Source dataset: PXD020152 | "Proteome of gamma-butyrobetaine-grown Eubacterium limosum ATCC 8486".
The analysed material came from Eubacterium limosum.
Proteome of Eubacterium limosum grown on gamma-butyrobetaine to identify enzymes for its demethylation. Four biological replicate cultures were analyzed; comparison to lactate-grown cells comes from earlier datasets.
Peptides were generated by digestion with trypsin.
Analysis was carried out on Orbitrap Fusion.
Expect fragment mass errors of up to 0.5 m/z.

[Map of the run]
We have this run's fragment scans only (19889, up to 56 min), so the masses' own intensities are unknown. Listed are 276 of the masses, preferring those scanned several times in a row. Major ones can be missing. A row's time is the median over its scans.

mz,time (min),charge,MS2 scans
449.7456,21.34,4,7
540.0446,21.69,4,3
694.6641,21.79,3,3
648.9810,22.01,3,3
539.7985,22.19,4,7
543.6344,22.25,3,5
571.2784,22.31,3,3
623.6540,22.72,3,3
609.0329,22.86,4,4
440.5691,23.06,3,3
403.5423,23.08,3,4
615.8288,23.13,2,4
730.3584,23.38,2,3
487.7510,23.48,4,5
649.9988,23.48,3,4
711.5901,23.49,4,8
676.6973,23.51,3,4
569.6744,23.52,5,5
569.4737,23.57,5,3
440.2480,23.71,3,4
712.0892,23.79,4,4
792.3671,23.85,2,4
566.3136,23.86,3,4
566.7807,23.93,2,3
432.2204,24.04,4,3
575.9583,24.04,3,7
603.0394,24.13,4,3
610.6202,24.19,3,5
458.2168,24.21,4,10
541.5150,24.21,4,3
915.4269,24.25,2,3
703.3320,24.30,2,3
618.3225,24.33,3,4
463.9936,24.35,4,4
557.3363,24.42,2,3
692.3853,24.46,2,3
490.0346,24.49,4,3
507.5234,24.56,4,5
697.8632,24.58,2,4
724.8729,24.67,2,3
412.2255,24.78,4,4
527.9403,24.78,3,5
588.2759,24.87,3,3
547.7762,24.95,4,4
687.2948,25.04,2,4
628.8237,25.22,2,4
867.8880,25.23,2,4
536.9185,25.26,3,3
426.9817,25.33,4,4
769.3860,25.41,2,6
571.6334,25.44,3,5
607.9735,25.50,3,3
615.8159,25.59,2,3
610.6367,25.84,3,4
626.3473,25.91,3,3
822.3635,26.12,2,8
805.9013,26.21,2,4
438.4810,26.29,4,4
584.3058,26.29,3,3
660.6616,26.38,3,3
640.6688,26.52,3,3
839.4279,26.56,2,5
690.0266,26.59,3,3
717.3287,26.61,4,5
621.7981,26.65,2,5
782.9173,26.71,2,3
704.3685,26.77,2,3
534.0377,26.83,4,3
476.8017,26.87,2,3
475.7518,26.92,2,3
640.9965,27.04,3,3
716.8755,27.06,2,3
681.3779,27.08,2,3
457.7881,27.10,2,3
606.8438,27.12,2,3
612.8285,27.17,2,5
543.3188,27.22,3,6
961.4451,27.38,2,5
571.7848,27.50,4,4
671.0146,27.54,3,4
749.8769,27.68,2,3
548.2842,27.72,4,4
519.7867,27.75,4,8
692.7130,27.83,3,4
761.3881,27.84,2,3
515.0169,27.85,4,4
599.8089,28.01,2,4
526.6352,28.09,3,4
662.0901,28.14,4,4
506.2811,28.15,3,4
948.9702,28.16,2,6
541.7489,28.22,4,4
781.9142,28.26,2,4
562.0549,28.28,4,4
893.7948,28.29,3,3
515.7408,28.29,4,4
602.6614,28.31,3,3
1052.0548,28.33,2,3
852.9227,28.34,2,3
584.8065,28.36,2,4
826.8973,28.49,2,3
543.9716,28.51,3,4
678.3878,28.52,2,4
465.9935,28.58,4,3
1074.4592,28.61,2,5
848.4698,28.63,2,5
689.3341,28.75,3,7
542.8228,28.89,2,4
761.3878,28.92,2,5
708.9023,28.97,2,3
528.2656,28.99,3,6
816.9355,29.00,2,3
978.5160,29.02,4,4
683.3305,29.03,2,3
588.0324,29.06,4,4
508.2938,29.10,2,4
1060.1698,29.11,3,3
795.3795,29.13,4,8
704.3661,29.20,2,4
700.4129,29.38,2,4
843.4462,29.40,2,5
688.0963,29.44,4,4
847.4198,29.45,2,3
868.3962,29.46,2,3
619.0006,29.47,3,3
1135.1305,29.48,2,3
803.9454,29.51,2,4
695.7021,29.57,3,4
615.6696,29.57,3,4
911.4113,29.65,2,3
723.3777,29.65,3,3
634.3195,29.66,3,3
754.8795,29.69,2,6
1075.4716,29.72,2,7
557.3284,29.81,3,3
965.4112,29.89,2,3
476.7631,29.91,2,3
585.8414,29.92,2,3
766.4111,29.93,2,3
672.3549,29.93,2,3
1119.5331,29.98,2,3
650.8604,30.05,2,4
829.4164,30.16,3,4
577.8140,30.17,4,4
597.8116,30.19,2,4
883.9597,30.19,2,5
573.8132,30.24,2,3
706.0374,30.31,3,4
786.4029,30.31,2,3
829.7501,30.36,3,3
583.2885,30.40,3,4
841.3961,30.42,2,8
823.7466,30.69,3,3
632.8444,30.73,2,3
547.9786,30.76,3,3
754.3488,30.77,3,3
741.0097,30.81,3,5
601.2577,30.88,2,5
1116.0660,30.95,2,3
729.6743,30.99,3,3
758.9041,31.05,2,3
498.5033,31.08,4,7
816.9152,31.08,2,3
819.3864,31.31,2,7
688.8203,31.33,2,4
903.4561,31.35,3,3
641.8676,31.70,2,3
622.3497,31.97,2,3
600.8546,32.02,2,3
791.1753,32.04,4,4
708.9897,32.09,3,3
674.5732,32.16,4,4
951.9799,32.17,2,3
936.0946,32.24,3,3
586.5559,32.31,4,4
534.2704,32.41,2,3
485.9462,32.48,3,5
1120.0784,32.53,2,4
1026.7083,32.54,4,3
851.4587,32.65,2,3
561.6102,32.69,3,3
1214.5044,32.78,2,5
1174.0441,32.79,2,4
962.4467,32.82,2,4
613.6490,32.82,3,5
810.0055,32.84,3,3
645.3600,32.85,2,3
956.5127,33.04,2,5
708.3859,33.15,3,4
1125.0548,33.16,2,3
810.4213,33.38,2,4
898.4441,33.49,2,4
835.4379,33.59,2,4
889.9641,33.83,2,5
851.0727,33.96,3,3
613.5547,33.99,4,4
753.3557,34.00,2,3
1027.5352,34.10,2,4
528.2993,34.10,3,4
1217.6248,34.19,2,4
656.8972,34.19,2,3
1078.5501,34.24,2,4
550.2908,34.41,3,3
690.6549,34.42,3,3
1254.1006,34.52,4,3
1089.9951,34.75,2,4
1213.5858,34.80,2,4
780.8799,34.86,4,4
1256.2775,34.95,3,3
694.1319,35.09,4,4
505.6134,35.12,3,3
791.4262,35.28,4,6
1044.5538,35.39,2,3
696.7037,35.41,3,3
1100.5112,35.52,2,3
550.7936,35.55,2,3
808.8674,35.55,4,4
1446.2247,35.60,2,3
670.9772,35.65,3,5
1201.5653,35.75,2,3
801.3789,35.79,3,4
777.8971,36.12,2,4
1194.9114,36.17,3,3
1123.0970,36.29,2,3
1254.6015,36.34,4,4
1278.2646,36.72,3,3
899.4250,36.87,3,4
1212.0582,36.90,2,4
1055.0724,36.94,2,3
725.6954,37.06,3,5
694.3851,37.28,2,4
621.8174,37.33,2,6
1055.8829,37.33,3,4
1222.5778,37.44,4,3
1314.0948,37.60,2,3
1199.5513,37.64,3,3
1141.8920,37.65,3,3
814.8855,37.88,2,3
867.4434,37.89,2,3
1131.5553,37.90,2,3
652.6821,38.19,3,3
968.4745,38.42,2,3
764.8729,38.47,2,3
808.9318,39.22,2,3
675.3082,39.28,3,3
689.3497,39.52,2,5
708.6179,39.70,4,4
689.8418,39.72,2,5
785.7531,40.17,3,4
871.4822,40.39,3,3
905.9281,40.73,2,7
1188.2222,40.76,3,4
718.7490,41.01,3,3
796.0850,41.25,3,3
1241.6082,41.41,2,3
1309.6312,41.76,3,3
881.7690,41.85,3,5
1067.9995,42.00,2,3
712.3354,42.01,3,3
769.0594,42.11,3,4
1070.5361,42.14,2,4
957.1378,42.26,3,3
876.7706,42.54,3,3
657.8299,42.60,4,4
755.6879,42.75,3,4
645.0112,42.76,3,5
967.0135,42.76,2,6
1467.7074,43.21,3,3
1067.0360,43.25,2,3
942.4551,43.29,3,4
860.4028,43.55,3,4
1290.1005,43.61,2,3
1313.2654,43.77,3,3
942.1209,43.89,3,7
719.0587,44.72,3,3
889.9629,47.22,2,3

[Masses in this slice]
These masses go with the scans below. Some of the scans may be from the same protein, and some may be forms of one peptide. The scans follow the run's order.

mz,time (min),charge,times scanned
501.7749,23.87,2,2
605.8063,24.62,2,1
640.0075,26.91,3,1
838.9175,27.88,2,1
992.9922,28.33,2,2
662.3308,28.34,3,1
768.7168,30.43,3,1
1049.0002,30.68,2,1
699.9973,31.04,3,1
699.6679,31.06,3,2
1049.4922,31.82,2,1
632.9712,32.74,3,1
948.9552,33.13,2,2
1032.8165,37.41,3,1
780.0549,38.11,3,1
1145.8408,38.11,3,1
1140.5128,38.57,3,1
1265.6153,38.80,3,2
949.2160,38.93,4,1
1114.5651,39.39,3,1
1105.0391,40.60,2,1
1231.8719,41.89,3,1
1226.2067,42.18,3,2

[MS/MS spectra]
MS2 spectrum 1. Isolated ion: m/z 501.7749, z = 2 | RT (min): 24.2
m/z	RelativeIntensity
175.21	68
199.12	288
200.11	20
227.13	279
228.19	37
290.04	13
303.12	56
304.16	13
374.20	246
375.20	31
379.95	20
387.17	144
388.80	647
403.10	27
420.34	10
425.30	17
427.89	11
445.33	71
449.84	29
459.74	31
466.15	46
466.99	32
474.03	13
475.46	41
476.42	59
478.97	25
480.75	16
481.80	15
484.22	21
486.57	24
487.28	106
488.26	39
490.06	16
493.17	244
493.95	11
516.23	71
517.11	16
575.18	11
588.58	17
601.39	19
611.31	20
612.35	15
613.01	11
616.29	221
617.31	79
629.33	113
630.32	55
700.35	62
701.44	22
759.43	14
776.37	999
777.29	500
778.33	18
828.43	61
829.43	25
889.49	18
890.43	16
Putative IDs:
1. IIC[Carbamidomethyl]ELAQR [secure]
Source protein: Formate dehydrogenase subunit alpha (B2M23_12645, A0AAC9QV84)
Matched peaks: y(6) 776.37, y(6)²⁺ 388.80, y(6) iso1 777.29, a(2) 199.12, b(2) 227.13, y(3) 374.20, y(5) 616.29, b(3) 387.17, b(5) 629.33, y(4) 487.28, y(5) iso1 617.31, y(7)²⁺ 445.33, b(4) 516.23, y(1) 175.21, b(6) 700.35, b(7) 828.43, y(2) 303.12, b(5) iso1 630.32, y(3) iso1 375.20, b(7) iso1 829.43, b(6) iso1 701.44, b(4) iso1 517.11

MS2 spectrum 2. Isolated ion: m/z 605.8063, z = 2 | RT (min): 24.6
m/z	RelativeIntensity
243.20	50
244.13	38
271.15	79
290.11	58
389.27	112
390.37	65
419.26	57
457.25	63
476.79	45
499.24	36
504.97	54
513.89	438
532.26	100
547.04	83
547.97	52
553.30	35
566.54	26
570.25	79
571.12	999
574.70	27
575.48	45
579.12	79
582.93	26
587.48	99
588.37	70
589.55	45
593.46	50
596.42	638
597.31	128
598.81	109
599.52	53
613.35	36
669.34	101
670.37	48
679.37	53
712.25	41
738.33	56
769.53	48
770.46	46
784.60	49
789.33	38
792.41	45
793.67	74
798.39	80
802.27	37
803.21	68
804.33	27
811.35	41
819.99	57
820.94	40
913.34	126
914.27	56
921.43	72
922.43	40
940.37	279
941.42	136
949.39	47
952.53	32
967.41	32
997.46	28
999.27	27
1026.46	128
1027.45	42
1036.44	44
Putative IDs:
1. AILDEHLEDR [secure]
Source protein: Formate dehydrogenase subunit alpha (B2M23_12645, A0AAC9QV84)
Matched peaks: precursor-H2O²⁺ 596.42, y(8)²⁺ 513.89, y(8) 1026.46, y(7) 913.34, y(5) 669.34, y(4) 532.26, y(6) 798.39, b(8) 921.43, y(2) 290.11, y(3) 419.26, y(7) iso1 914.27, b(6) 679.37, y(5) iso1 670.37, b(7) 792.41, b(9) 1036.44, y(8) iso1 1027.45, b(8) iso1 922.43

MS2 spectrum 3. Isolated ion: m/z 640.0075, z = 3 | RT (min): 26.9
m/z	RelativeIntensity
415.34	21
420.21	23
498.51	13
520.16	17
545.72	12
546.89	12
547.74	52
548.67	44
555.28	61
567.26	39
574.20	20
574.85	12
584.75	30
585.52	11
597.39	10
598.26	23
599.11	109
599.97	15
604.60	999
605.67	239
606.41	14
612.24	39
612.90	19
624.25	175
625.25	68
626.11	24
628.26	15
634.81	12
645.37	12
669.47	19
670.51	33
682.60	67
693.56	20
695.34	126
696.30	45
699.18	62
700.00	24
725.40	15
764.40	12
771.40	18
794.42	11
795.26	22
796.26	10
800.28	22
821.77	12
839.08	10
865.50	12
Putative IDs:
1. LKEAISEGPQAVAGFSSAR [secure]
Source protein: Formate dehydrogenase subunit alpha (B2M23_12645, A0AAC9QV84)
Matched peaks: y(6) 624.25, y(7) 695.34, b(5) 555.28, y(7) iso1 696.30, y(5) 567.26, b(12)²⁺ 612.24, y(4) 420.21, y(12)²⁺ 574.20

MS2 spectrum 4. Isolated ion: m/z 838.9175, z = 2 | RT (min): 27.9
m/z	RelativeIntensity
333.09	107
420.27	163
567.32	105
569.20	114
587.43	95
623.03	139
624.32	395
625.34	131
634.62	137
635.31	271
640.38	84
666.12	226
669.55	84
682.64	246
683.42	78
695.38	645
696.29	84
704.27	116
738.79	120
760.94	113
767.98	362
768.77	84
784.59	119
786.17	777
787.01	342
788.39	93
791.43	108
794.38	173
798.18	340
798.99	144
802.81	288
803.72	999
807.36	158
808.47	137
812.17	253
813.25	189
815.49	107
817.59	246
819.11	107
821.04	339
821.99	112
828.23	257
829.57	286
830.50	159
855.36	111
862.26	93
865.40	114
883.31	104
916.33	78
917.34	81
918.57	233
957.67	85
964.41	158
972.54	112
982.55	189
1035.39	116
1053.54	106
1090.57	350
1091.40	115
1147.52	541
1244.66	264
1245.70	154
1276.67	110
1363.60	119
Against scan 3, the neutral mass is about 241.18 Da lighter. The peaks in common include scan 3's y(4), y(5), y(6) and y(7).
Putative IDs:
1. EAISEGPQAVAGFSSAR [secure]
Source protein: Formate dehydrogenase subunit alpha (B2M23_12645, A0AAC9QV84)
Matched peaks: y(7) 695.38, y(12) 1147.52, y(6) 624.32, y(11) 1090.57, b(10) 982.55, y(8) or b(8)-H2O 794.38, y(4) 420.27, b(10)-H2O 964.41, y(6) iso1 625.34, y(14) 1363.60, y(11) iso1 1091.40, b(6)-H2O 569.20, y(9) or b(9)-H2O 865.40, y(13) 1276.67, y(3) 333.09, b(11) 1053.54, y(5) 567.32, b(9) 883.31, y(7) iso1 696.29

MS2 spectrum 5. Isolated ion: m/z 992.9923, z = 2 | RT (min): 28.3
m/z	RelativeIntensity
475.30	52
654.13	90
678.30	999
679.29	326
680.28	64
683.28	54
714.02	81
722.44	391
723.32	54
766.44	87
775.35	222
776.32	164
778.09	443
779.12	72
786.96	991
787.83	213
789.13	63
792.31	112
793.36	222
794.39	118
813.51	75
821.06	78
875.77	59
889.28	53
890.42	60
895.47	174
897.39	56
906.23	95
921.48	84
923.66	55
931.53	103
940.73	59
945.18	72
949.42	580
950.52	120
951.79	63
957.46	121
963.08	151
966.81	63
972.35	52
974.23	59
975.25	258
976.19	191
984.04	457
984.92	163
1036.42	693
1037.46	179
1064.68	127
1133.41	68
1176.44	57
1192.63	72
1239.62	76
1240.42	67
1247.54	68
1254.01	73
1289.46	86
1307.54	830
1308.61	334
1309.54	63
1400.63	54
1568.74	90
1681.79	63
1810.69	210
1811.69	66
Relative to scan 2, the neutral mass is about 774.37 Da heavier. Recurring here: scan 2's b(7), b(8) and b(9).
Putative IDs:
1. AILDEHLEDRDFINER [secure]
Source protein: Formate dehydrogenase subunit alpha (B2M23_12645, A0AAC9QV84)
Matched peaks: y(5) 678.30, y(12)²⁺ 786.96, b(11) 1307.54, b(9) 1036.42, y(7) 949.42, precursor-H2O²⁺ 984.04, y(11)²⁺ 722.44, b(11) iso1 1308.61, y(6)-H2O or b(7)-NH3 775.35, y(6) 793.36, b(15) 1810.69, b(9) iso1 1037.46, y(15)²⁺ 957.46, y(7) iso1 950.52, y(6) iso1 794.39, b(7) 792.31, y(10)²⁺ or b(11)²⁺ 654.13, b(11)-H2O or y(10)-NH3 1289.46, b(8) 921.48, b(10) 1192.63, b(15) iso1 1811.69, b(14) 1681.79, y(9)-NH3 1176.44

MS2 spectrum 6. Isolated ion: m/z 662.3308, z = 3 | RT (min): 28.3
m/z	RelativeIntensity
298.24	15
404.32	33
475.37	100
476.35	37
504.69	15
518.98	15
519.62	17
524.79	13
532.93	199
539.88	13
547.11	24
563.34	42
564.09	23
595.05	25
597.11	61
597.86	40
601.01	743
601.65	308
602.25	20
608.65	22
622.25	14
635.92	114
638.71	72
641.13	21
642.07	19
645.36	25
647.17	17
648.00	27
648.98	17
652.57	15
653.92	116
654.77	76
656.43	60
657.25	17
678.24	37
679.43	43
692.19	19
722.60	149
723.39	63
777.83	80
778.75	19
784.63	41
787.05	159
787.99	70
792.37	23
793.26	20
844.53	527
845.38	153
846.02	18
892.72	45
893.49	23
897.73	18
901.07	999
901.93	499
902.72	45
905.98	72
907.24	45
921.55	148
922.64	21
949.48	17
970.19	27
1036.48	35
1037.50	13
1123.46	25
The same neutral mass as scan 5, at another charge and at about the same time. The peaks in common include that scan's b(7), b(8), b(9), y(5), y(11)²⁺ and y(12)²⁺.
Putative IDs:
1. AILDEHLEDRDFINER [secure]
Source protein: Formate dehydrogenase subunit alpha (B2M23_12645, A0AAC9QV84)
Matched peaks: y(14)²⁺ 901.07, y(14)³⁺ 601.01, y(13)²⁺ 844.53, y(8)²⁺ 532.93, y(12)²⁺ 787.05, y(11)²⁺ 722.60, b(8) 921.55, y(10)²⁺ 653.92, y(7)²⁺ 475.37, b(15)²⁺ 905.98, b(6) 679.43, b(13)²⁺ 784.63, y(5) 678.24, b(9) 1036.48, b(7) 792.37, b(8) iso1 922.64, b(9) iso1 1037.50

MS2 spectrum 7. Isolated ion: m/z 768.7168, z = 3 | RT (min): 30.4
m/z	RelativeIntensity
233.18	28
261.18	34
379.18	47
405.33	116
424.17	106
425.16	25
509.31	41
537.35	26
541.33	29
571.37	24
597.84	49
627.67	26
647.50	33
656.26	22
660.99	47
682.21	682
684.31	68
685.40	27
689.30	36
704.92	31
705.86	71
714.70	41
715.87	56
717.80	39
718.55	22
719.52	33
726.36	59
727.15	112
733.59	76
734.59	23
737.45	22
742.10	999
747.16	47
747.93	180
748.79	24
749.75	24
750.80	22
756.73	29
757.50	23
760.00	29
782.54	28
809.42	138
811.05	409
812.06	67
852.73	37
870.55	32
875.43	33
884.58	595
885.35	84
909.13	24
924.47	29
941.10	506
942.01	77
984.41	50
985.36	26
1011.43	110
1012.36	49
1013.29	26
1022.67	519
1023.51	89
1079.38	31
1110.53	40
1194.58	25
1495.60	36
Putative IDs:
1. FLYIM[Oxidation]GENPLVSDPNTNHVK [secure]
Source protein: Formate dehydrogenase subunit alpha (B2M23_12645, A0AAC9QV84)
Matched peaks: y(18)³⁺ 682.21, y(16)²⁺ 884.58, y(18)²⁺ 1022.67, y(17)²⁺ 941.10, y(15)²⁺ 811.05, y(7) 809.42, y(7)²⁺ 405.33, y(9) 1011.43, b(3) 424.17, b(5) 684.31, b(8) 984.41, y(9) iso1 1012.36, b(10)²⁺ 597.84, y(12)²⁺ 660.99, a(4) 509.31, y(10) 1110.53, y(13)²⁺ 717.80, b(13) 1495.60, b(2) 261.18, y(8) 924.47, y(14)²⁺ 782.54, a(2) 233.18, b(5) iso1 685.40, b(8) iso1 985.36, b(4) 537.35, b(10) 1194.58, b(3) iso1 425.16, a(5) 656.26

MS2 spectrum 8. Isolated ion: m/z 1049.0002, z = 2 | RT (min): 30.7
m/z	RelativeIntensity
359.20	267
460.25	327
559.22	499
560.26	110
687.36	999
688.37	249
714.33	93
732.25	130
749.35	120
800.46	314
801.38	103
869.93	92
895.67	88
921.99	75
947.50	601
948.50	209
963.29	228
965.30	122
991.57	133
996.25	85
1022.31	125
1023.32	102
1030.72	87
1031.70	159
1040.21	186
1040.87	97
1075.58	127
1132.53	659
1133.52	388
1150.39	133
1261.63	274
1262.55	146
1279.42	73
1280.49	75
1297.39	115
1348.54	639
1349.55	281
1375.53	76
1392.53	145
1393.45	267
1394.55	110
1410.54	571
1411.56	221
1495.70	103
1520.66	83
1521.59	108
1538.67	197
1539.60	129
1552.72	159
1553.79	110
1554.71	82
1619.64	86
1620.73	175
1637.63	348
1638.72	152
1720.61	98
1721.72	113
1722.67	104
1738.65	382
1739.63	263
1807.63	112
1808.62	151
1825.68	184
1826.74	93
Putative IDs:
1. TAEENGFSEGQFIQVTSPR [secure]
Source protein: Formate dehydrogenase subunit alpha (B2M23_12645, A0AAC9QV84)
Matched peaks: y(6) 687.36, y(10) 1132.53, y(12) 1348.54, y(8) 947.50, b(13) 1410.54, y(5) 559.22, y(10) iso1 1133.52, b(16) 1738.65, b(15) 1637.63, y(4) 460.25, y(7) 800.46, y(12) iso1 1349.55, y(11) 1261.63, y(3) 359.20, b(13)-NH3 1393.45, b(16) iso1 1739.63, y(6) iso1 688.37, b(13) iso1 1411.56, y(8) iso1 948.50, b(14) 1538.67, precursor-H2O²⁺ 1040.21, b(17) 1825.68, b(15)-NH3 1620.73, y(14) 1552.72, b(15) iso1 1638.72, y(11) iso1 1262.55, b(13)-H2O 1392.53, b(11) 1150.39, b(7)-NH3 732.25, b(14) iso1 1539.60, y(9) 1075.58, b(10) 1022.31, b(9) 965.30, b(7) 749.35, b(12) 1297.39, b(16)-NH3 1721.72, b(13)-NH3 iso1 1394.55, y(5) iso1 560.26, y(14) iso1 1553.79, b(14)-NH3 1521.59, b(16)-NH3 iso1 1722.67, y(7) iso1 801.38, y(13) 1495.70, b(10) iso1 1023.32, b(17) iso1 1826.74, b(15)-H2O 1619.64, b(14)-H2O 1520.66, b(12)-NH3 1280.49, b(12)-H2O 1279.42

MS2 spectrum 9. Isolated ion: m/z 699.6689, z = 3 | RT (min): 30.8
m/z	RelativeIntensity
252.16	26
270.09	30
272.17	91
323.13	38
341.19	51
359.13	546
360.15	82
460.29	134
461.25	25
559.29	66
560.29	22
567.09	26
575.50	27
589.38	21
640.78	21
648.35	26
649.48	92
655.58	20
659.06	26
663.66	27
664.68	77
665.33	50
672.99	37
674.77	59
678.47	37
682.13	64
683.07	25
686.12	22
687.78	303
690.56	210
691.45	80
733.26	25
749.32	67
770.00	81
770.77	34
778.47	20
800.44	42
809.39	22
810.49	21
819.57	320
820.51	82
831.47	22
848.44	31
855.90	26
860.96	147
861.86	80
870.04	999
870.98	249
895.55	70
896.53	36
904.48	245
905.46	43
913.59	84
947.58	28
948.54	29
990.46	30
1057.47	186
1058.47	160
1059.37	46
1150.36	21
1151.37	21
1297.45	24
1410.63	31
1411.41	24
Same neutral mass as scan 8, in a different charge state and at about the same time. Recurring here: that scan's b(11), b(12), b(13), y(3), y(4), y(5), y(7) and y(8).
Putative IDs:
1. TAEENGFSEGQFIQVTSPR [secure]
Source protein: Formate dehydrogenase subunit alpha (B2M23_12645, A0AAC9QV84)
Matched peaks: b(16)²⁺ 870.04, y(3) 359.13, b(15)²⁺ 819.57, b(17)-H2O²⁺ 904.48, b(16)-H2O²⁺ 860.96, y(4) 460.29, b(12)²⁺ 649.48, y(2) 272.17, b(17)²⁺ 913.59, y(3) iso1 360.15, b(14)²⁺ 770.00, b(7) 749.32, y(5) 559.29, y(12)²⁺ 674.77, y(3)-H2O 341.19, y(7) 800.44, b(13) 1410.63, y(8) 947.58, y(4) iso1 461.25, b(12) 1297.45, y(5) iso1 560.29, b(11) 1150.36

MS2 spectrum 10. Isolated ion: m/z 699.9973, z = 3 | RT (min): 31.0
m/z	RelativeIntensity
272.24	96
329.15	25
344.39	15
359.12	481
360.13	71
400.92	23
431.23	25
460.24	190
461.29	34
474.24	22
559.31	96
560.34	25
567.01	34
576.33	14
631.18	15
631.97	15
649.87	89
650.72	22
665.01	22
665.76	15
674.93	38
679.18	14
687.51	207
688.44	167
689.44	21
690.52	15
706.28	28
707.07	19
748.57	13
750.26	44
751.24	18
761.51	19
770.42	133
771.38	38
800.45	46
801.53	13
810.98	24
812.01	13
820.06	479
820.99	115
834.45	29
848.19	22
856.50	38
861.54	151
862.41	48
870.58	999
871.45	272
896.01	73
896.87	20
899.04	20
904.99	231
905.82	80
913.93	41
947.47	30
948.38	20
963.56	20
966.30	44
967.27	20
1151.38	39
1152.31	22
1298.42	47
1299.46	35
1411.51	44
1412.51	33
Against scan 8, the neutral mass is about 0.98 Da heavier. Shared peaks include that scan's y(3), y(4), y(5), y(6), y(7) and y(8).
Putative IDs:
1. TAEEN[Deamidated]GFSEGQFIQVTSPR [probable]
Source protein: Formate dehydrogenase subunit alpha (B2M23_12645, A0AAC9QV84)
Matched peaks: b(16)²⁺ 870.58, y(3) 359.12, b(15)²⁺ 820.06, b(17)-H2O²⁺ 904.99, y(6) 687.51, y(4) 460.24, b(16)-H2O²⁺ 861.54, b(14)²⁺ 770.42, y(2) 272.24, y(5) 559.31, b(12)²⁺ 649.87, y(3) iso1 360.13, b(12) 1298.42, y(7) 800.45, b(13) 1411.51, b(9) 966.30, b(7) 750.26, b(17)²⁺ 913.93, b(11) 1151.38, y(12)²⁺ 674.93, b(12) iso1 1299.46, y(4) iso1 461.29, b(13) iso1 1412.51, y(8) 947.47, y(15)²⁺ 834.45, b(13)²⁺ 706.28, b(4) 431.23, y(5) iso1 560.34, b(15)-H2O²⁺ 810.98, y(7)²⁺ 400.92, b(11) iso1 1152.31, y(8)²⁺ 474.24, y(17)²⁺ 963.56, y(16)²⁺ 899.04, b(9) iso1 967.27, b(7) iso1 751.24, y(7) iso1 801.53

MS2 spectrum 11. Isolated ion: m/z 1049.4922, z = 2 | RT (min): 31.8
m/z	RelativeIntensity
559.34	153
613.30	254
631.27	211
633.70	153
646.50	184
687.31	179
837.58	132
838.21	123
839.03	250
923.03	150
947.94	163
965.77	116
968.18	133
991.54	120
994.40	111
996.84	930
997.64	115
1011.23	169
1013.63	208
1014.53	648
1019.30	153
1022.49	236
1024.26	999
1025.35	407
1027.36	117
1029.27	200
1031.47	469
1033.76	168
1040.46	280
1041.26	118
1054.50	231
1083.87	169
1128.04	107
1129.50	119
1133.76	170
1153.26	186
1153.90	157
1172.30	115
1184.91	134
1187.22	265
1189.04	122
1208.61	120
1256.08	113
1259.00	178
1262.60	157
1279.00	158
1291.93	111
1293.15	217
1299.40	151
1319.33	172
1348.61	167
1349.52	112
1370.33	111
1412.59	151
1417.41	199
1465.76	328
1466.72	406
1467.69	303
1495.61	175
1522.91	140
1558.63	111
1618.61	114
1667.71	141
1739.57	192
Relative to scan 8, the neutral mass is about 0.98 Da heavier. Recurring here: scan 8's b(10), y(5) and y(6).
Putative IDs:
1. TAEENGFSEGQ[Deamidated]FIQVTSPR [favoured]
Source protein: Formate dehydrogenase subunit alpha (B2M23_12645, A0AAC9QV84), if the peptide is right
Matched peaks: precursor-H2O²⁺ 1040.46, b(10) 1022.49, b(16) 1739.57, y(6) 687.31, y(10) 1133.76, y(11) 1262.60, y(5) 559.34, y(15) 1667.71

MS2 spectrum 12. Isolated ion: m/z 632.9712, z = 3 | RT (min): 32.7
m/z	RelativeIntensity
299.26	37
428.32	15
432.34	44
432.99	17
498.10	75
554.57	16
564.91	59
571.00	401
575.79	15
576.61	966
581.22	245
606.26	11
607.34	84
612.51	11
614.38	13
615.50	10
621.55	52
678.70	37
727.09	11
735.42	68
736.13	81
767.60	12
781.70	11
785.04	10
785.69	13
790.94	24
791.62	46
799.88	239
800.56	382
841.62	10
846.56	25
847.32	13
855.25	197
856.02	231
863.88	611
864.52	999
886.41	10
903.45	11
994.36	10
Putative IDs:
1. GIQENTLFMPFHYGDK [probable]
Source protein: Formate dehydrogenase subunit alpha (B2M23_12645, A0AAC9QV84)
Matched peaks: y(14)³⁺ 576.61, y(14)²⁺ 863.88, y(13)²⁺ 799.88, y(14)-H2O²⁺ 855.25, y(8)²⁺ 498.10, y(12)²⁺ 735.42, y(7)²⁺ 432.34, y(11)²⁺ 678.70, b(3) 299.26, y(7)-NH3 846.56, y(13)-H2O²⁺ 790.94

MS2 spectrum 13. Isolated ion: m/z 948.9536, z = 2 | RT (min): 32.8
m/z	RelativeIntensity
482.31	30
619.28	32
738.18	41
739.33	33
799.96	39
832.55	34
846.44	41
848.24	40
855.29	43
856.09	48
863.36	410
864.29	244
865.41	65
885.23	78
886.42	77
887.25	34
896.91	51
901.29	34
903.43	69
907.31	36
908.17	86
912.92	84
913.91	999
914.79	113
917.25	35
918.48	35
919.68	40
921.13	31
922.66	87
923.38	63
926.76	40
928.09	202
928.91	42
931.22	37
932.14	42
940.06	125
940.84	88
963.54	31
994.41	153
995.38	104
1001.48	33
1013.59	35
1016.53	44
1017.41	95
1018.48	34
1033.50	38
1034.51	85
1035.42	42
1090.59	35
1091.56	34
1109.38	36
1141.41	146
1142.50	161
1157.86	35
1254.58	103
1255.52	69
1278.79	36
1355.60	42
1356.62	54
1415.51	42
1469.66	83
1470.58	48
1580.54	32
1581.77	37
Putative IDs:
1. GIQENTLFMPFHYGDK [secure]
Source protein: Formate dehydrogenase subunit alpha (B2M23_12645, A0AAC9QV84)
Matched peaks: y(7) 863.36, y(7) iso1 864.29, y(8) 994.41, y(9) 1141.41, precursor-H2O²⁺ 940.06, y(8) iso1 995.38, y(10) 1254.58, b(9)-NH3 1017.41, b(9) 1034.51, y(12) 1469.66, b(8) 903.43, y(10) iso1 1255.52, y(12) iso1 1470.58, b(9)-H2O 1016.53, y(11) 1355.60, b(12) 1415.51, b(9) iso1 1035.42, y(7)-NH3 846.44, y(13)²⁺ 799.96, y(13)-NH3 1581.77, b(9)-NH3 iso1 1018.48, y(5) 619.28, y(4) 482.31

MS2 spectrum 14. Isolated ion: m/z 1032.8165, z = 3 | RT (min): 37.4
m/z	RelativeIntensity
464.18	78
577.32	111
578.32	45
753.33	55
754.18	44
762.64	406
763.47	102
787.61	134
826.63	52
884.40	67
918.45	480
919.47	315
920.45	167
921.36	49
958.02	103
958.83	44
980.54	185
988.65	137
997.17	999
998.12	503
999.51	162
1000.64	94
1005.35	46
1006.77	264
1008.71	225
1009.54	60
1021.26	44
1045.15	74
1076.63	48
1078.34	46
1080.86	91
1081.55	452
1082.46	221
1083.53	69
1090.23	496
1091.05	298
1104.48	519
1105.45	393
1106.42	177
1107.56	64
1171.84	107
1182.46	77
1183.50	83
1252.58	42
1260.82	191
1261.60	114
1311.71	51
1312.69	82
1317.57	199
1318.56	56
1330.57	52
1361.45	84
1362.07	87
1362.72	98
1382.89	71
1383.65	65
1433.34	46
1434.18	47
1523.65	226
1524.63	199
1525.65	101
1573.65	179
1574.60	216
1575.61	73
Putative IDs:
1. GMFNVAHYIAPEDQPDETYPMILMTGR [secure]
Source protein: Formate dehydrogenase subunit alpha (B2M23_12645, A0AAC9QV84)
Matched peaks: y(17)²⁺ 997.17, b(10) 1104.48, b(19)²⁺ 1090.23, y(8) 918.45, y(9) 1081.55, y(13)²⁺ 762.64, b(10) iso1 1105.45, y(8) iso1 919.47, y(13) 1523.65, b(18)²⁺ 1008.71, y(9) iso1 1082.46, b(14) iso1 1574.60, y(13) iso1 1524.63, b(23)²⁺ 1317.57, b(22)²⁺ 1260.82, b(14) 1573.65, b(18)-H2O²⁺ 999.51, b(14)²⁺ 787.61, y(5) 577.32, b(17)²⁺ 958.02, b(11)-H2O 1183.50, y(4) 464.18, y(10) 1182.46, y(13)-H2O²⁺ 753.33, b(12) 1330.57, y(11) 1311.71, b(25)²⁺ 1433.34, y(5) iso1 578.32

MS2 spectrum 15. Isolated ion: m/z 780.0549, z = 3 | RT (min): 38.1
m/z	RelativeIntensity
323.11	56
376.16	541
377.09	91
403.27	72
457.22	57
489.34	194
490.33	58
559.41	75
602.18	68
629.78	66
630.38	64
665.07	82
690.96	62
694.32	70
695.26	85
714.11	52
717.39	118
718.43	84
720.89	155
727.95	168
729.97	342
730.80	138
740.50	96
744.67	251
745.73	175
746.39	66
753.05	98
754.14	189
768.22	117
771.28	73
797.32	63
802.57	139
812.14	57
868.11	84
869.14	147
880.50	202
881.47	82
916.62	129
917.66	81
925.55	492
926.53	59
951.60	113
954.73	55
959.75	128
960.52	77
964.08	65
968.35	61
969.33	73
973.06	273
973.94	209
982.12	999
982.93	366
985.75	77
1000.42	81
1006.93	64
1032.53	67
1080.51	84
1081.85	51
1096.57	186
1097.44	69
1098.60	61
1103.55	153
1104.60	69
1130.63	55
Putative IDs:
1. KN[Deamidated]GVLEEATWEEAYDLITQK [probable]
Source protein: Formate dehydrogenase subunit alpha (B2M23_12645, A0AAC9QV84)
Matched peaks: b(17)²⁺ 982.12, y(3) 376.16, b(16)²⁺ 925.55, b(13)²⁺ 729.97, b(17)-H2O²⁺ 973.06, y(7) 880.50, y(4) 489.34, b(19)²⁺ or y(19)-H2O²⁺ 1096.57, b(13)-H2O²⁺ 720.89, b(15)²⁺ 869.14, b(14)-H2O²⁺ 802.57, b(16)-H2O²⁺ 916.62, y(6) 717.39, y(8) 951.60, y(3) iso1 377.09, y(9) 1080.51, y(7) iso1 881.47, b(7) 771.28, b(12)²⁺ 694.32, b(18)²⁺ 1032.53, b(11)²⁺ 629.78, y(4) iso1 490.33

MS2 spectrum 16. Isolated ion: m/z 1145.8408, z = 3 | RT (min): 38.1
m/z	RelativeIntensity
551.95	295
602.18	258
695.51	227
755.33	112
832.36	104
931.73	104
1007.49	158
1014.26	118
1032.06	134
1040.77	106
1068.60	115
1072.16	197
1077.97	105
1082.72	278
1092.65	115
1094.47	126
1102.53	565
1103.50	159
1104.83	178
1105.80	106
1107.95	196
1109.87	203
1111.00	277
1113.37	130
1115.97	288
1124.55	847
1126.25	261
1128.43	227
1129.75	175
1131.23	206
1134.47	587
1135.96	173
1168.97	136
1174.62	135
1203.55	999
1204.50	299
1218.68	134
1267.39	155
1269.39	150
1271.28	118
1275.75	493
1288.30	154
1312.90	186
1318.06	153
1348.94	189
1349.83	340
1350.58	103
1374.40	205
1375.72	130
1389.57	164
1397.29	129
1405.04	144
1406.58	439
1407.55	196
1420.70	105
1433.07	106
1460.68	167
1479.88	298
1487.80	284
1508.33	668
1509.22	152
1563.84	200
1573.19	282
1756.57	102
Putative IDs:
1. M[Oxidation]GSEGFNFNSSAEIMDEIASVTPSYAGVSHER [probable]
Source protein: Formate dehydrogenase subunit alpha (B2M23_12645, A0AAC9QV84)
Matched peaks: y(11) 1203.55, y(28)²⁺ 1508.33, y(10) 1102.53, y(24)²⁺ 1275.75, y(26)²⁺ 1406.58, y(11) iso1 1204.50, y(27)²⁺ 1479.88, y(10)²⁺ 551.95, b(14) 1487.80, y(29)²⁺ 1573.19, y(13)²⁺ 695.51, b(13) 1374.40, b(21)-H2O²⁺ 1107.95, y(14) 1460.68, y(13) 1389.57, y(10) iso1 1103.50, b(27)²⁺ 1405.04, b(11) 1174.62, y(23)²⁺ 1218.68, y(7) 755.33, y(30)³⁺ 1077.97

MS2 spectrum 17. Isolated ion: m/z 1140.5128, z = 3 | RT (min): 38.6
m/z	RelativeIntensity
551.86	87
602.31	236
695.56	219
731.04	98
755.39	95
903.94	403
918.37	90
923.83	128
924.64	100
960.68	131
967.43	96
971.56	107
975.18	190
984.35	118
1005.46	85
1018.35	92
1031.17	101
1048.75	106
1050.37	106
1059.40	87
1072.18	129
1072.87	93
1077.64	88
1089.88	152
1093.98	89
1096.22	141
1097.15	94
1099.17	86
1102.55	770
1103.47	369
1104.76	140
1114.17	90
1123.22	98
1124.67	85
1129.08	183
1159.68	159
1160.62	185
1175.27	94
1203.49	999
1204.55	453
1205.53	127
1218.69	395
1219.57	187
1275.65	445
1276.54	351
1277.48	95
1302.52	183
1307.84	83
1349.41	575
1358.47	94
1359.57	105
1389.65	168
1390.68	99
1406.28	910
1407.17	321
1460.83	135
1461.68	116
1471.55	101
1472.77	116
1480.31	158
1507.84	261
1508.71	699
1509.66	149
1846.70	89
Compared with scan 16, this peptide measures about 15.98 Da lighter. The peaks in common include scan 16's y(10)²⁺, y(11), y(13), y(13)²⁺, y(14), y(23)²⁺, y(24)²⁺ and y(26)²⁺. Moved by the same mass: that scan's b(13) to 1358.47, b(14) to 1471.55.
Putative IDs:
1. MGSEGFNFNSSAEIMDEIASVTPSYAGVSHER [secure]
Source protein: Formate dehydrogenase subunit alpha (B2M23_12645, A0AAC9QV84)
Matched peaks: y(11) 1203.49, y(26)²⁺ 1406.28, y(10) 1102.55, y(25)²⁺ 1349.41, y(11) iso1 1204.55, y(24)²⁺ 1275.65, y(23)²⁺ 1218.69, y(10) iso1 1103.47, y(11)²⁺ 602.31, y(13)²⁺ 695.56, y(18)²⁺ 975.18, y(12) 1302.52, y(13) 1389.65, b(22)²⁺ 1159.68, y(20)²⁺ 1096.22, y(14) 1460.83, b(17)²⁺ 923.83, b(9) 984.35, y(14) iso1 1461.68, b(18)-H2O²⁺ 971.56, b(20)-H2O²⁺ 1050.37, b(26)-H2O²⁺ 1359.57, b(14) 1471.55, y(13) iso1 1390.68, y(14)²⁺ or y(20)³⁺ 731.04, y(7) 755.39, y(22)²⁺ 1175.27, b(13) 1358.47, y(8) 918.37, b(17) 1846.70, y(10)²⁺ 551.86, b(20)²⁺ 1059.40, y(9) 1005.46

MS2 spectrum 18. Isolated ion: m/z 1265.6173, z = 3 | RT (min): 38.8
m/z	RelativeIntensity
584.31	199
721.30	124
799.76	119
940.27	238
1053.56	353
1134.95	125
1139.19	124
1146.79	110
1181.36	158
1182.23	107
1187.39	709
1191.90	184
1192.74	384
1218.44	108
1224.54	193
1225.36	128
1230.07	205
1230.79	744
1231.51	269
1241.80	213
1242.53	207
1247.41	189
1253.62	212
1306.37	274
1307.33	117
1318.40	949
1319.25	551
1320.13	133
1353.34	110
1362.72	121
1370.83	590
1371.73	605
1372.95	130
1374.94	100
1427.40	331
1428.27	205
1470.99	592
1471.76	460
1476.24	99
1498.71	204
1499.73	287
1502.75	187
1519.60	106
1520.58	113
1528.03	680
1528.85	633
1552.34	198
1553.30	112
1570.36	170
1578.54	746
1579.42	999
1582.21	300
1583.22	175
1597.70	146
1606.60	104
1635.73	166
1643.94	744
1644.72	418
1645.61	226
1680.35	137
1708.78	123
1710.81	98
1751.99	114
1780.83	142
Putative IDs:
1. SFGSGAMTNSIEEVDVMDVILVSGSNTTETHPVIGAK at M+2 [probable]
Source protein: Formate dehydrogenase subunit alpha (B2M23_12645, A0AAC9QV84)
Matched peaks: y(30)²⁺ 1578.54, y(31)²⁺ 1643.94, y(35)³⁺ 1187.39, y(29)²⁺ 1528.03, y(28)²⁺ 1470.99, y(26)²⁺ 1370.83, b(11) 1053.56, y(27)²⁺ 1427.40, y(25)²⁺ 1306.37, b(10) 940.27, y(24)²⁺ 1241.80, y(15) 1498.71, y(6) 584.31, b(23)²⁺ or y(23)²⁺ 1191.90, y(16) 1597.70, y(22)²⁺ 1134.95, y(7) or b(8)-H2O 721.30, y(33)³⁺ or b(22)-H2O²⁺ 1139.19, y(17) 1710.81

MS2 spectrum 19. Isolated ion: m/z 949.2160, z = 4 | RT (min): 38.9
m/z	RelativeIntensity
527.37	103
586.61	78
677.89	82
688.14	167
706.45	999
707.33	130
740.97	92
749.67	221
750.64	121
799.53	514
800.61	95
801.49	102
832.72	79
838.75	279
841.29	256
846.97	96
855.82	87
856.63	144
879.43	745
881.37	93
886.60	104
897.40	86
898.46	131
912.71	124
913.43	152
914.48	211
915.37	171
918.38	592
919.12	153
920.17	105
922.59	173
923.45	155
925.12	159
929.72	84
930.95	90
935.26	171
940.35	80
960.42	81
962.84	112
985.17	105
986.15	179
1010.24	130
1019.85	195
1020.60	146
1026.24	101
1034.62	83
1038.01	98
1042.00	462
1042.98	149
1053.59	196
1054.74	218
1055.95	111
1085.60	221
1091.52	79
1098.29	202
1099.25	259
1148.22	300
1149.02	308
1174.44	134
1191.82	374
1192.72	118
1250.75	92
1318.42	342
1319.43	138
Putative IDs:
1. SFGSGAMTNSIEEVDVMDVILVSGSNTTETHPVIGAK at M+1 [probable]
Source protein: Formate dehydrogenase subunit alpha (B2M23_12645, A0AAC9QV84)
Matched peaks: y(14)²⁺ 706.45, y(16)²⁺ 799.53, b(20)²⁺ 1042.00, b(23)²⁺ 1191.82, b(22)²⁺ 1148.22, b(11) 1053.59, y(20)²⁺ 1019.85, y(18)²⁺ 912.71, b(10) 940.35

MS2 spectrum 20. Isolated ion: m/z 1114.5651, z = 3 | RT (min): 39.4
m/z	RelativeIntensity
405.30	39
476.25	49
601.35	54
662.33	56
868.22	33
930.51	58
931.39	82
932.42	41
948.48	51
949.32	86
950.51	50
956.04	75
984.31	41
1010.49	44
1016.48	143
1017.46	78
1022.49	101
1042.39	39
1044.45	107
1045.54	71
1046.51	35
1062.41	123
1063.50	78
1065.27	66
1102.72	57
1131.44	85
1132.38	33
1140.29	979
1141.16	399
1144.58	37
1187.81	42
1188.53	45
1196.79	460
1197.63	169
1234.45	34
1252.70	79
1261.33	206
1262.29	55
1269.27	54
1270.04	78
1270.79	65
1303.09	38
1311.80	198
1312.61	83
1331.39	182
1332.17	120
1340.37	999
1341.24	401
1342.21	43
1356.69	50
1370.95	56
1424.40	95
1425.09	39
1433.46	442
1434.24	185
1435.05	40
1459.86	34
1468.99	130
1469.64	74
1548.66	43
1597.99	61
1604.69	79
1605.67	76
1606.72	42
Putative IDs:
1. FEQAWGTELPTNAGHTITEIVDDVDKNIVK at M+1 [secure]
Source protein: Formate dehydrogenase subunit alpha (B2M23_12645, A0AAC9QV84)
Matched peaks: y(25)²⁺ 1340.37, y(21)²⁺ 1140.29, y(22)²⁺ 1196.79, y(26)²⁺ 1433.46, y(23)²⁺ 1261.33, y(24)²⁺ 1311.80, y(25)-H2O²⁺ 1331.39, y(27)²⁺ 1468.99, b(9) 1062.41, b(9)-H2O 1044.45, y(28)³⁺ 1022.49, y(26)-H2O²⁺ 1424.40, b(8) 949.32, b(8)-H2O 931.39, b(9) iso1 1063.50, y(8) 930.51, b(5) 662.33, y(5) 601.35, y(17)²⁺ 948.48, b(12)-H2O 1356.69, b(8) iso1 950.51, b(4) 476.25, y(18)²⁺ 984.31, b(3) 405.30, y(10) 1144.58

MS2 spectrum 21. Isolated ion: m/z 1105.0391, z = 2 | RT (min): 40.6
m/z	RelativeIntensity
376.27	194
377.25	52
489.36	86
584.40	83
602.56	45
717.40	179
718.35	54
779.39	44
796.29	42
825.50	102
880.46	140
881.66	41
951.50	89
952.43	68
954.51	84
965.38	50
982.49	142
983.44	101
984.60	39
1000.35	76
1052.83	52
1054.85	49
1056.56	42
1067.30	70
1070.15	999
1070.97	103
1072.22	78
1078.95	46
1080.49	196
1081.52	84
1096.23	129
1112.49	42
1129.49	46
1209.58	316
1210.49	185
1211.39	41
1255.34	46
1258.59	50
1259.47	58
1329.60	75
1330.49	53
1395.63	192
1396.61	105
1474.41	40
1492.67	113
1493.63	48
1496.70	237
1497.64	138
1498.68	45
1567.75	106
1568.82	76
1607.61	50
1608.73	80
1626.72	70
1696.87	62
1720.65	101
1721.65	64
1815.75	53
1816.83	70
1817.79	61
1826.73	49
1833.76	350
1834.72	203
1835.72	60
Relative to scan 15, this peptide measures about 129.08 Da lighter. The peaks in common include that scan's y(3), y(4), y(6), y(7), y(8) and y(9).
Putative IDs:
1. NGVLEEATWEEAYDLITQK [secure]
Source protein: Formate dehydrogenase subunit alpha (B2M23_12645, A0AAC9QV84)
Matched peaks: b(16) 1833.76, y(10) 1209.58, y(12) 1496.70, b(16) iso1 1834.72, y(9) 1080.49, y(3) 376.27, y(11) 1395.63, y(10) iso1 1210.49, y(6) 717.40, b(9)-H2O 982.49, y(7) 880.46, y(12) iso1 1497.64, precursor-H2O²⁺ 1096.23, b(13) 1492.67, y(13) 1567.75, y(11) iso1 1396.61, b(15) 1720.65, y(8) 951.50, y(4) 489.36, y(9) iso1 1081.52, y(5)-H2O 584.40, b(9) 1000.35, y(13) iso1 1568.82, b(12) 1329.60, b(16)-NH3 1816.83, y(8) iso1 952.43, b(15) iso1 1721.65, y(14) 1696.87, b(16)-NH3 iso1 1817.79, y(6) iso1 718.35, b(16)-H2O 1815.75, b(12) iso1 1330.49, y(3) iso1 377.25, b(14) 1607.61, b(11) 1258.59, b(13) iso1 1493.63, b(10) 1129.49, y(5) 602.56, b(8)-H2O 796.29, b(10)-NH3 1112.49, y(7) iso1 881.66

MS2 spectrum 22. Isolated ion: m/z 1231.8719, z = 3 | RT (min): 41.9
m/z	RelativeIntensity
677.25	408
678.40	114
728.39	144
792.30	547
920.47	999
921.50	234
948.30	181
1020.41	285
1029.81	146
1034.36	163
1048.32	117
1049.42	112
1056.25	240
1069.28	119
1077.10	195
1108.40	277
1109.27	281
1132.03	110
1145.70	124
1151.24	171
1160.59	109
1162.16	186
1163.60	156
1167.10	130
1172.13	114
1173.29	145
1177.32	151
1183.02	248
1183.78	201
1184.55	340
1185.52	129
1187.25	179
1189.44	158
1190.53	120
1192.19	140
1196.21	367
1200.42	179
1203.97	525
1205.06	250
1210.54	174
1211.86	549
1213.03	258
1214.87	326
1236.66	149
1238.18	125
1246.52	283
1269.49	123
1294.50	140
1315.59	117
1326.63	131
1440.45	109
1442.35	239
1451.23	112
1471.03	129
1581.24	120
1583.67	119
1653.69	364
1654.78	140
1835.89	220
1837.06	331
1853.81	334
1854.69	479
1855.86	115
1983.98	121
Putative IDs:
1. TENFDALEEYLNTITVEEC[Carbamidomethyl]AEIC[Carbamidomethyl]GVDPEEM[Oxidation]R at M+1 [probable]
Source protein: Formate dehydrogenase subunit alpha (B2M23_12645, A0AAC9QV84)
Matched peaks: y(15)²⁺ 920.47, y(6) 792.30, y(5) 677.25, b(14) 1653.69, y(20)²⁺ 1184.55, b(16) 1853.81, y(17)²⁺ 1020.41, y(9) 1108.40, y(18)²⁺ 1077.10, y(8) 948.30, b(21)²⁺ 1236.66, b(14) iso1 1654.78, b(20)²⁺ 1172.13, y(5) iso1 678.40, b(25)²⁺ 1451.23

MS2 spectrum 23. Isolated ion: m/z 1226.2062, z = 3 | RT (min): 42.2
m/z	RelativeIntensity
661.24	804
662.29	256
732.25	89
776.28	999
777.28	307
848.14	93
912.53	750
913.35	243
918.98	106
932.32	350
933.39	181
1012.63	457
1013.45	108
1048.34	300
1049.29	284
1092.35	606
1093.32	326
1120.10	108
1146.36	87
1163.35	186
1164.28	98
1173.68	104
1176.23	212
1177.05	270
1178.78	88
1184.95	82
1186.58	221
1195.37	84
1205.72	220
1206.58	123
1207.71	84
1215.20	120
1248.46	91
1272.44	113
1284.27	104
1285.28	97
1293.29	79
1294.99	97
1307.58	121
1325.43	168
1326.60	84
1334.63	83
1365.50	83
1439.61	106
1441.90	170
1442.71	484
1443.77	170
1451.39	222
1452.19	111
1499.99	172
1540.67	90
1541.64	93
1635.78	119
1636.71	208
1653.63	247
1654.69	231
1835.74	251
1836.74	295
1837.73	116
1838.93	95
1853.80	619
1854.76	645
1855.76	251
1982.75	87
Putative IDs:
1. TENFDALEEYLNTITVEEC[Carbamidomethyl]AEIC[Carbamidomethyl]GVDPEEMR [secure]
Source protein: Formate dehydrogenase subunit alpha (B2M23_12645, A0AAC9QV84)
Matched peaks: y(6) 776.28, y(5) 661.24, y(15)²⁺ 912.53, b(16) iso1 1854.76, b(16) 1853.80, y(9) 1092.35, y(17)²⁺ 1012.63, y(8) 932.32, y(9) iso1 1093.32, y(6) iso1 777.28, y(5) iso1 662.29, b(14) 1653.63, b(14) iso1 1654.69, b(25)²⁺ 1451.39, b(14)-NH3 1636.71, y(8) iso1 933.39, b(11) 1325.43, b(11)-H2O 1307.58, b(12) 1439.61, b(13) iso1 1541.64, b(13) 1540.67, b(17) 1982.75, b(11) iso1 1326.60, b(10)-NH3 1195.37, y(11) 1334.63, b(22)²⁺ 1293.29

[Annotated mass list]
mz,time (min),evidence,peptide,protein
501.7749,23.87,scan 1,IIC[Carbamidomethyl]ELAQR,Formate dehydrogenase subunit alpha (A0AAC9QV84)
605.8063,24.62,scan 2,AILDEHLEDR,Formate dehydrogenase subunit alpha (A0AAC9QV84)
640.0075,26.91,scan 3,LKEAISEGPQAVAGFSSAR,Formate dehydrogenase subunit alpha (A0AAC9QV84)
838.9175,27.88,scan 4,EAISEGPQAVAGFSSAR,Formate dehydrogenase subunit alpha (A0AAC9QV84)
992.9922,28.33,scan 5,AILDEHLEDRDFINER,Formate dehydrogenase subunit alpha (A0AAC9QV84)
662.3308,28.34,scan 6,AILDEHLEDRDFINER,Formate dehydrogenase subunit alpha (A0AAC9QV84)
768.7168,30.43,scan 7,FLYIM[Oxidation]GENPLVSDPNTNHVK,Formate dehydrogenase subunit alpha (A0AAC9QV84)
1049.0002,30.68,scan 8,TAEENGFSEGQFIQVTSPR,Formate dehydrogenase subunit alpha (A0AAC9QV84)
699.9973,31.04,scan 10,TAEEN[Deamidated]GFSEGQFIQVTSPR,Formate dehydrogenase subunit alpha (A0AAC9QV84)
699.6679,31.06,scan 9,TAEENGFSEGQFIQVTSPR,Formate dehydrogenase subunit alpha (A0AAC9QV84)
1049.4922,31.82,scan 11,TAEENGFSEGQ[Deamidated]FIQVTSPR (uncertain),"Formate dehydrogenase subunit alpha (A0AAC9QV84), if the peptide is right"
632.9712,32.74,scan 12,GIQENTLFMPFHYGDK,Formate dehydrogenase subunit alpha (A0AAC9QV84)
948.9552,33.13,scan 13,GIQENTLFMPFHYGDK,Formate dehydrogenase subunit alpha (A0AAC9QV84)
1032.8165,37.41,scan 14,GMFNVAHYIAPEDQPDETYPMILMTGR,Formate dehydrogenase subunit alpha (A0AAC9QV84)
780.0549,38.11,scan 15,KN[Deamidated]GVLEEATWEEAYDLITQK,Formate dehydrogenase subunit alpha (A0AAC9QV84)
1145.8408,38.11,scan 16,M[Oxidation]GSEGFNFNSSAEIMDEIASVTPSYAGVSHER,Formate dehydrogenase subunit alpha (A0AAC9QV84)
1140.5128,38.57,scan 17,MGSEGFNFNSSAEIMDEIASVTPSYAGVSHER,Formate dehydrogenase subunit alpha (A0AAC9QV84)
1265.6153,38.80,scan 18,SFGSGAMTNSIEEVDVMDVILVSGSNTTETHPVIGAK at M+2,Formate dehydrogenase subunit alpha (A0AAC9QV84)
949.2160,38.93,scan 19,SFGSGAMTNSIEEVDVMDVILVSGSNTTETHPVIGAK at M+1,Formate dehydrogenase subunit alpha (A0AAC9QV84)
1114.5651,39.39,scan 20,FEQAWGTELPTNAGHTITEIVDDVDKNIVK at M+1,Formate dehydrogenase subunit alpha (A0AAC9QV84)
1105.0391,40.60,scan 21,NGVLEEATWEEAYDLITQK,Formate dehydrogenase subunit alpha (A0AAC9QV84)
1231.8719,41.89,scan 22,TENFDALEEYLNTITVEEC[Carbamidomethyl]AEIC[Carbamidomethyl]GVDPEEM[Oxidation]R at M+1,Formate dehydrogenase subunit alpha (A0AAC9QV84)
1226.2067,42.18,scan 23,TENFDALEEYLNTITVEEC[Carbamidomethyl]AEIC[Carbamidomethyl]GVDPEEMR,Formate dehydrogenase subunit alpha (A0AAC9QV84)

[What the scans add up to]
- Scans 1, 2, 3, 4, 5, 6, 7, 8, 9, 10, 12, 13, 14, 15, 16, 17, 18, 19, 20, 21, 22 and 23: 15 peptides of Formate dehydrogenase subunit alpha (B2M23_12645, A0AAC9QV84). These scans cover residues 284-322, 362-398, 444-490, 577-626, 691-730, 762-788, 820-838 and 850-865 of its 895 residues. Scan 11 may belong here too.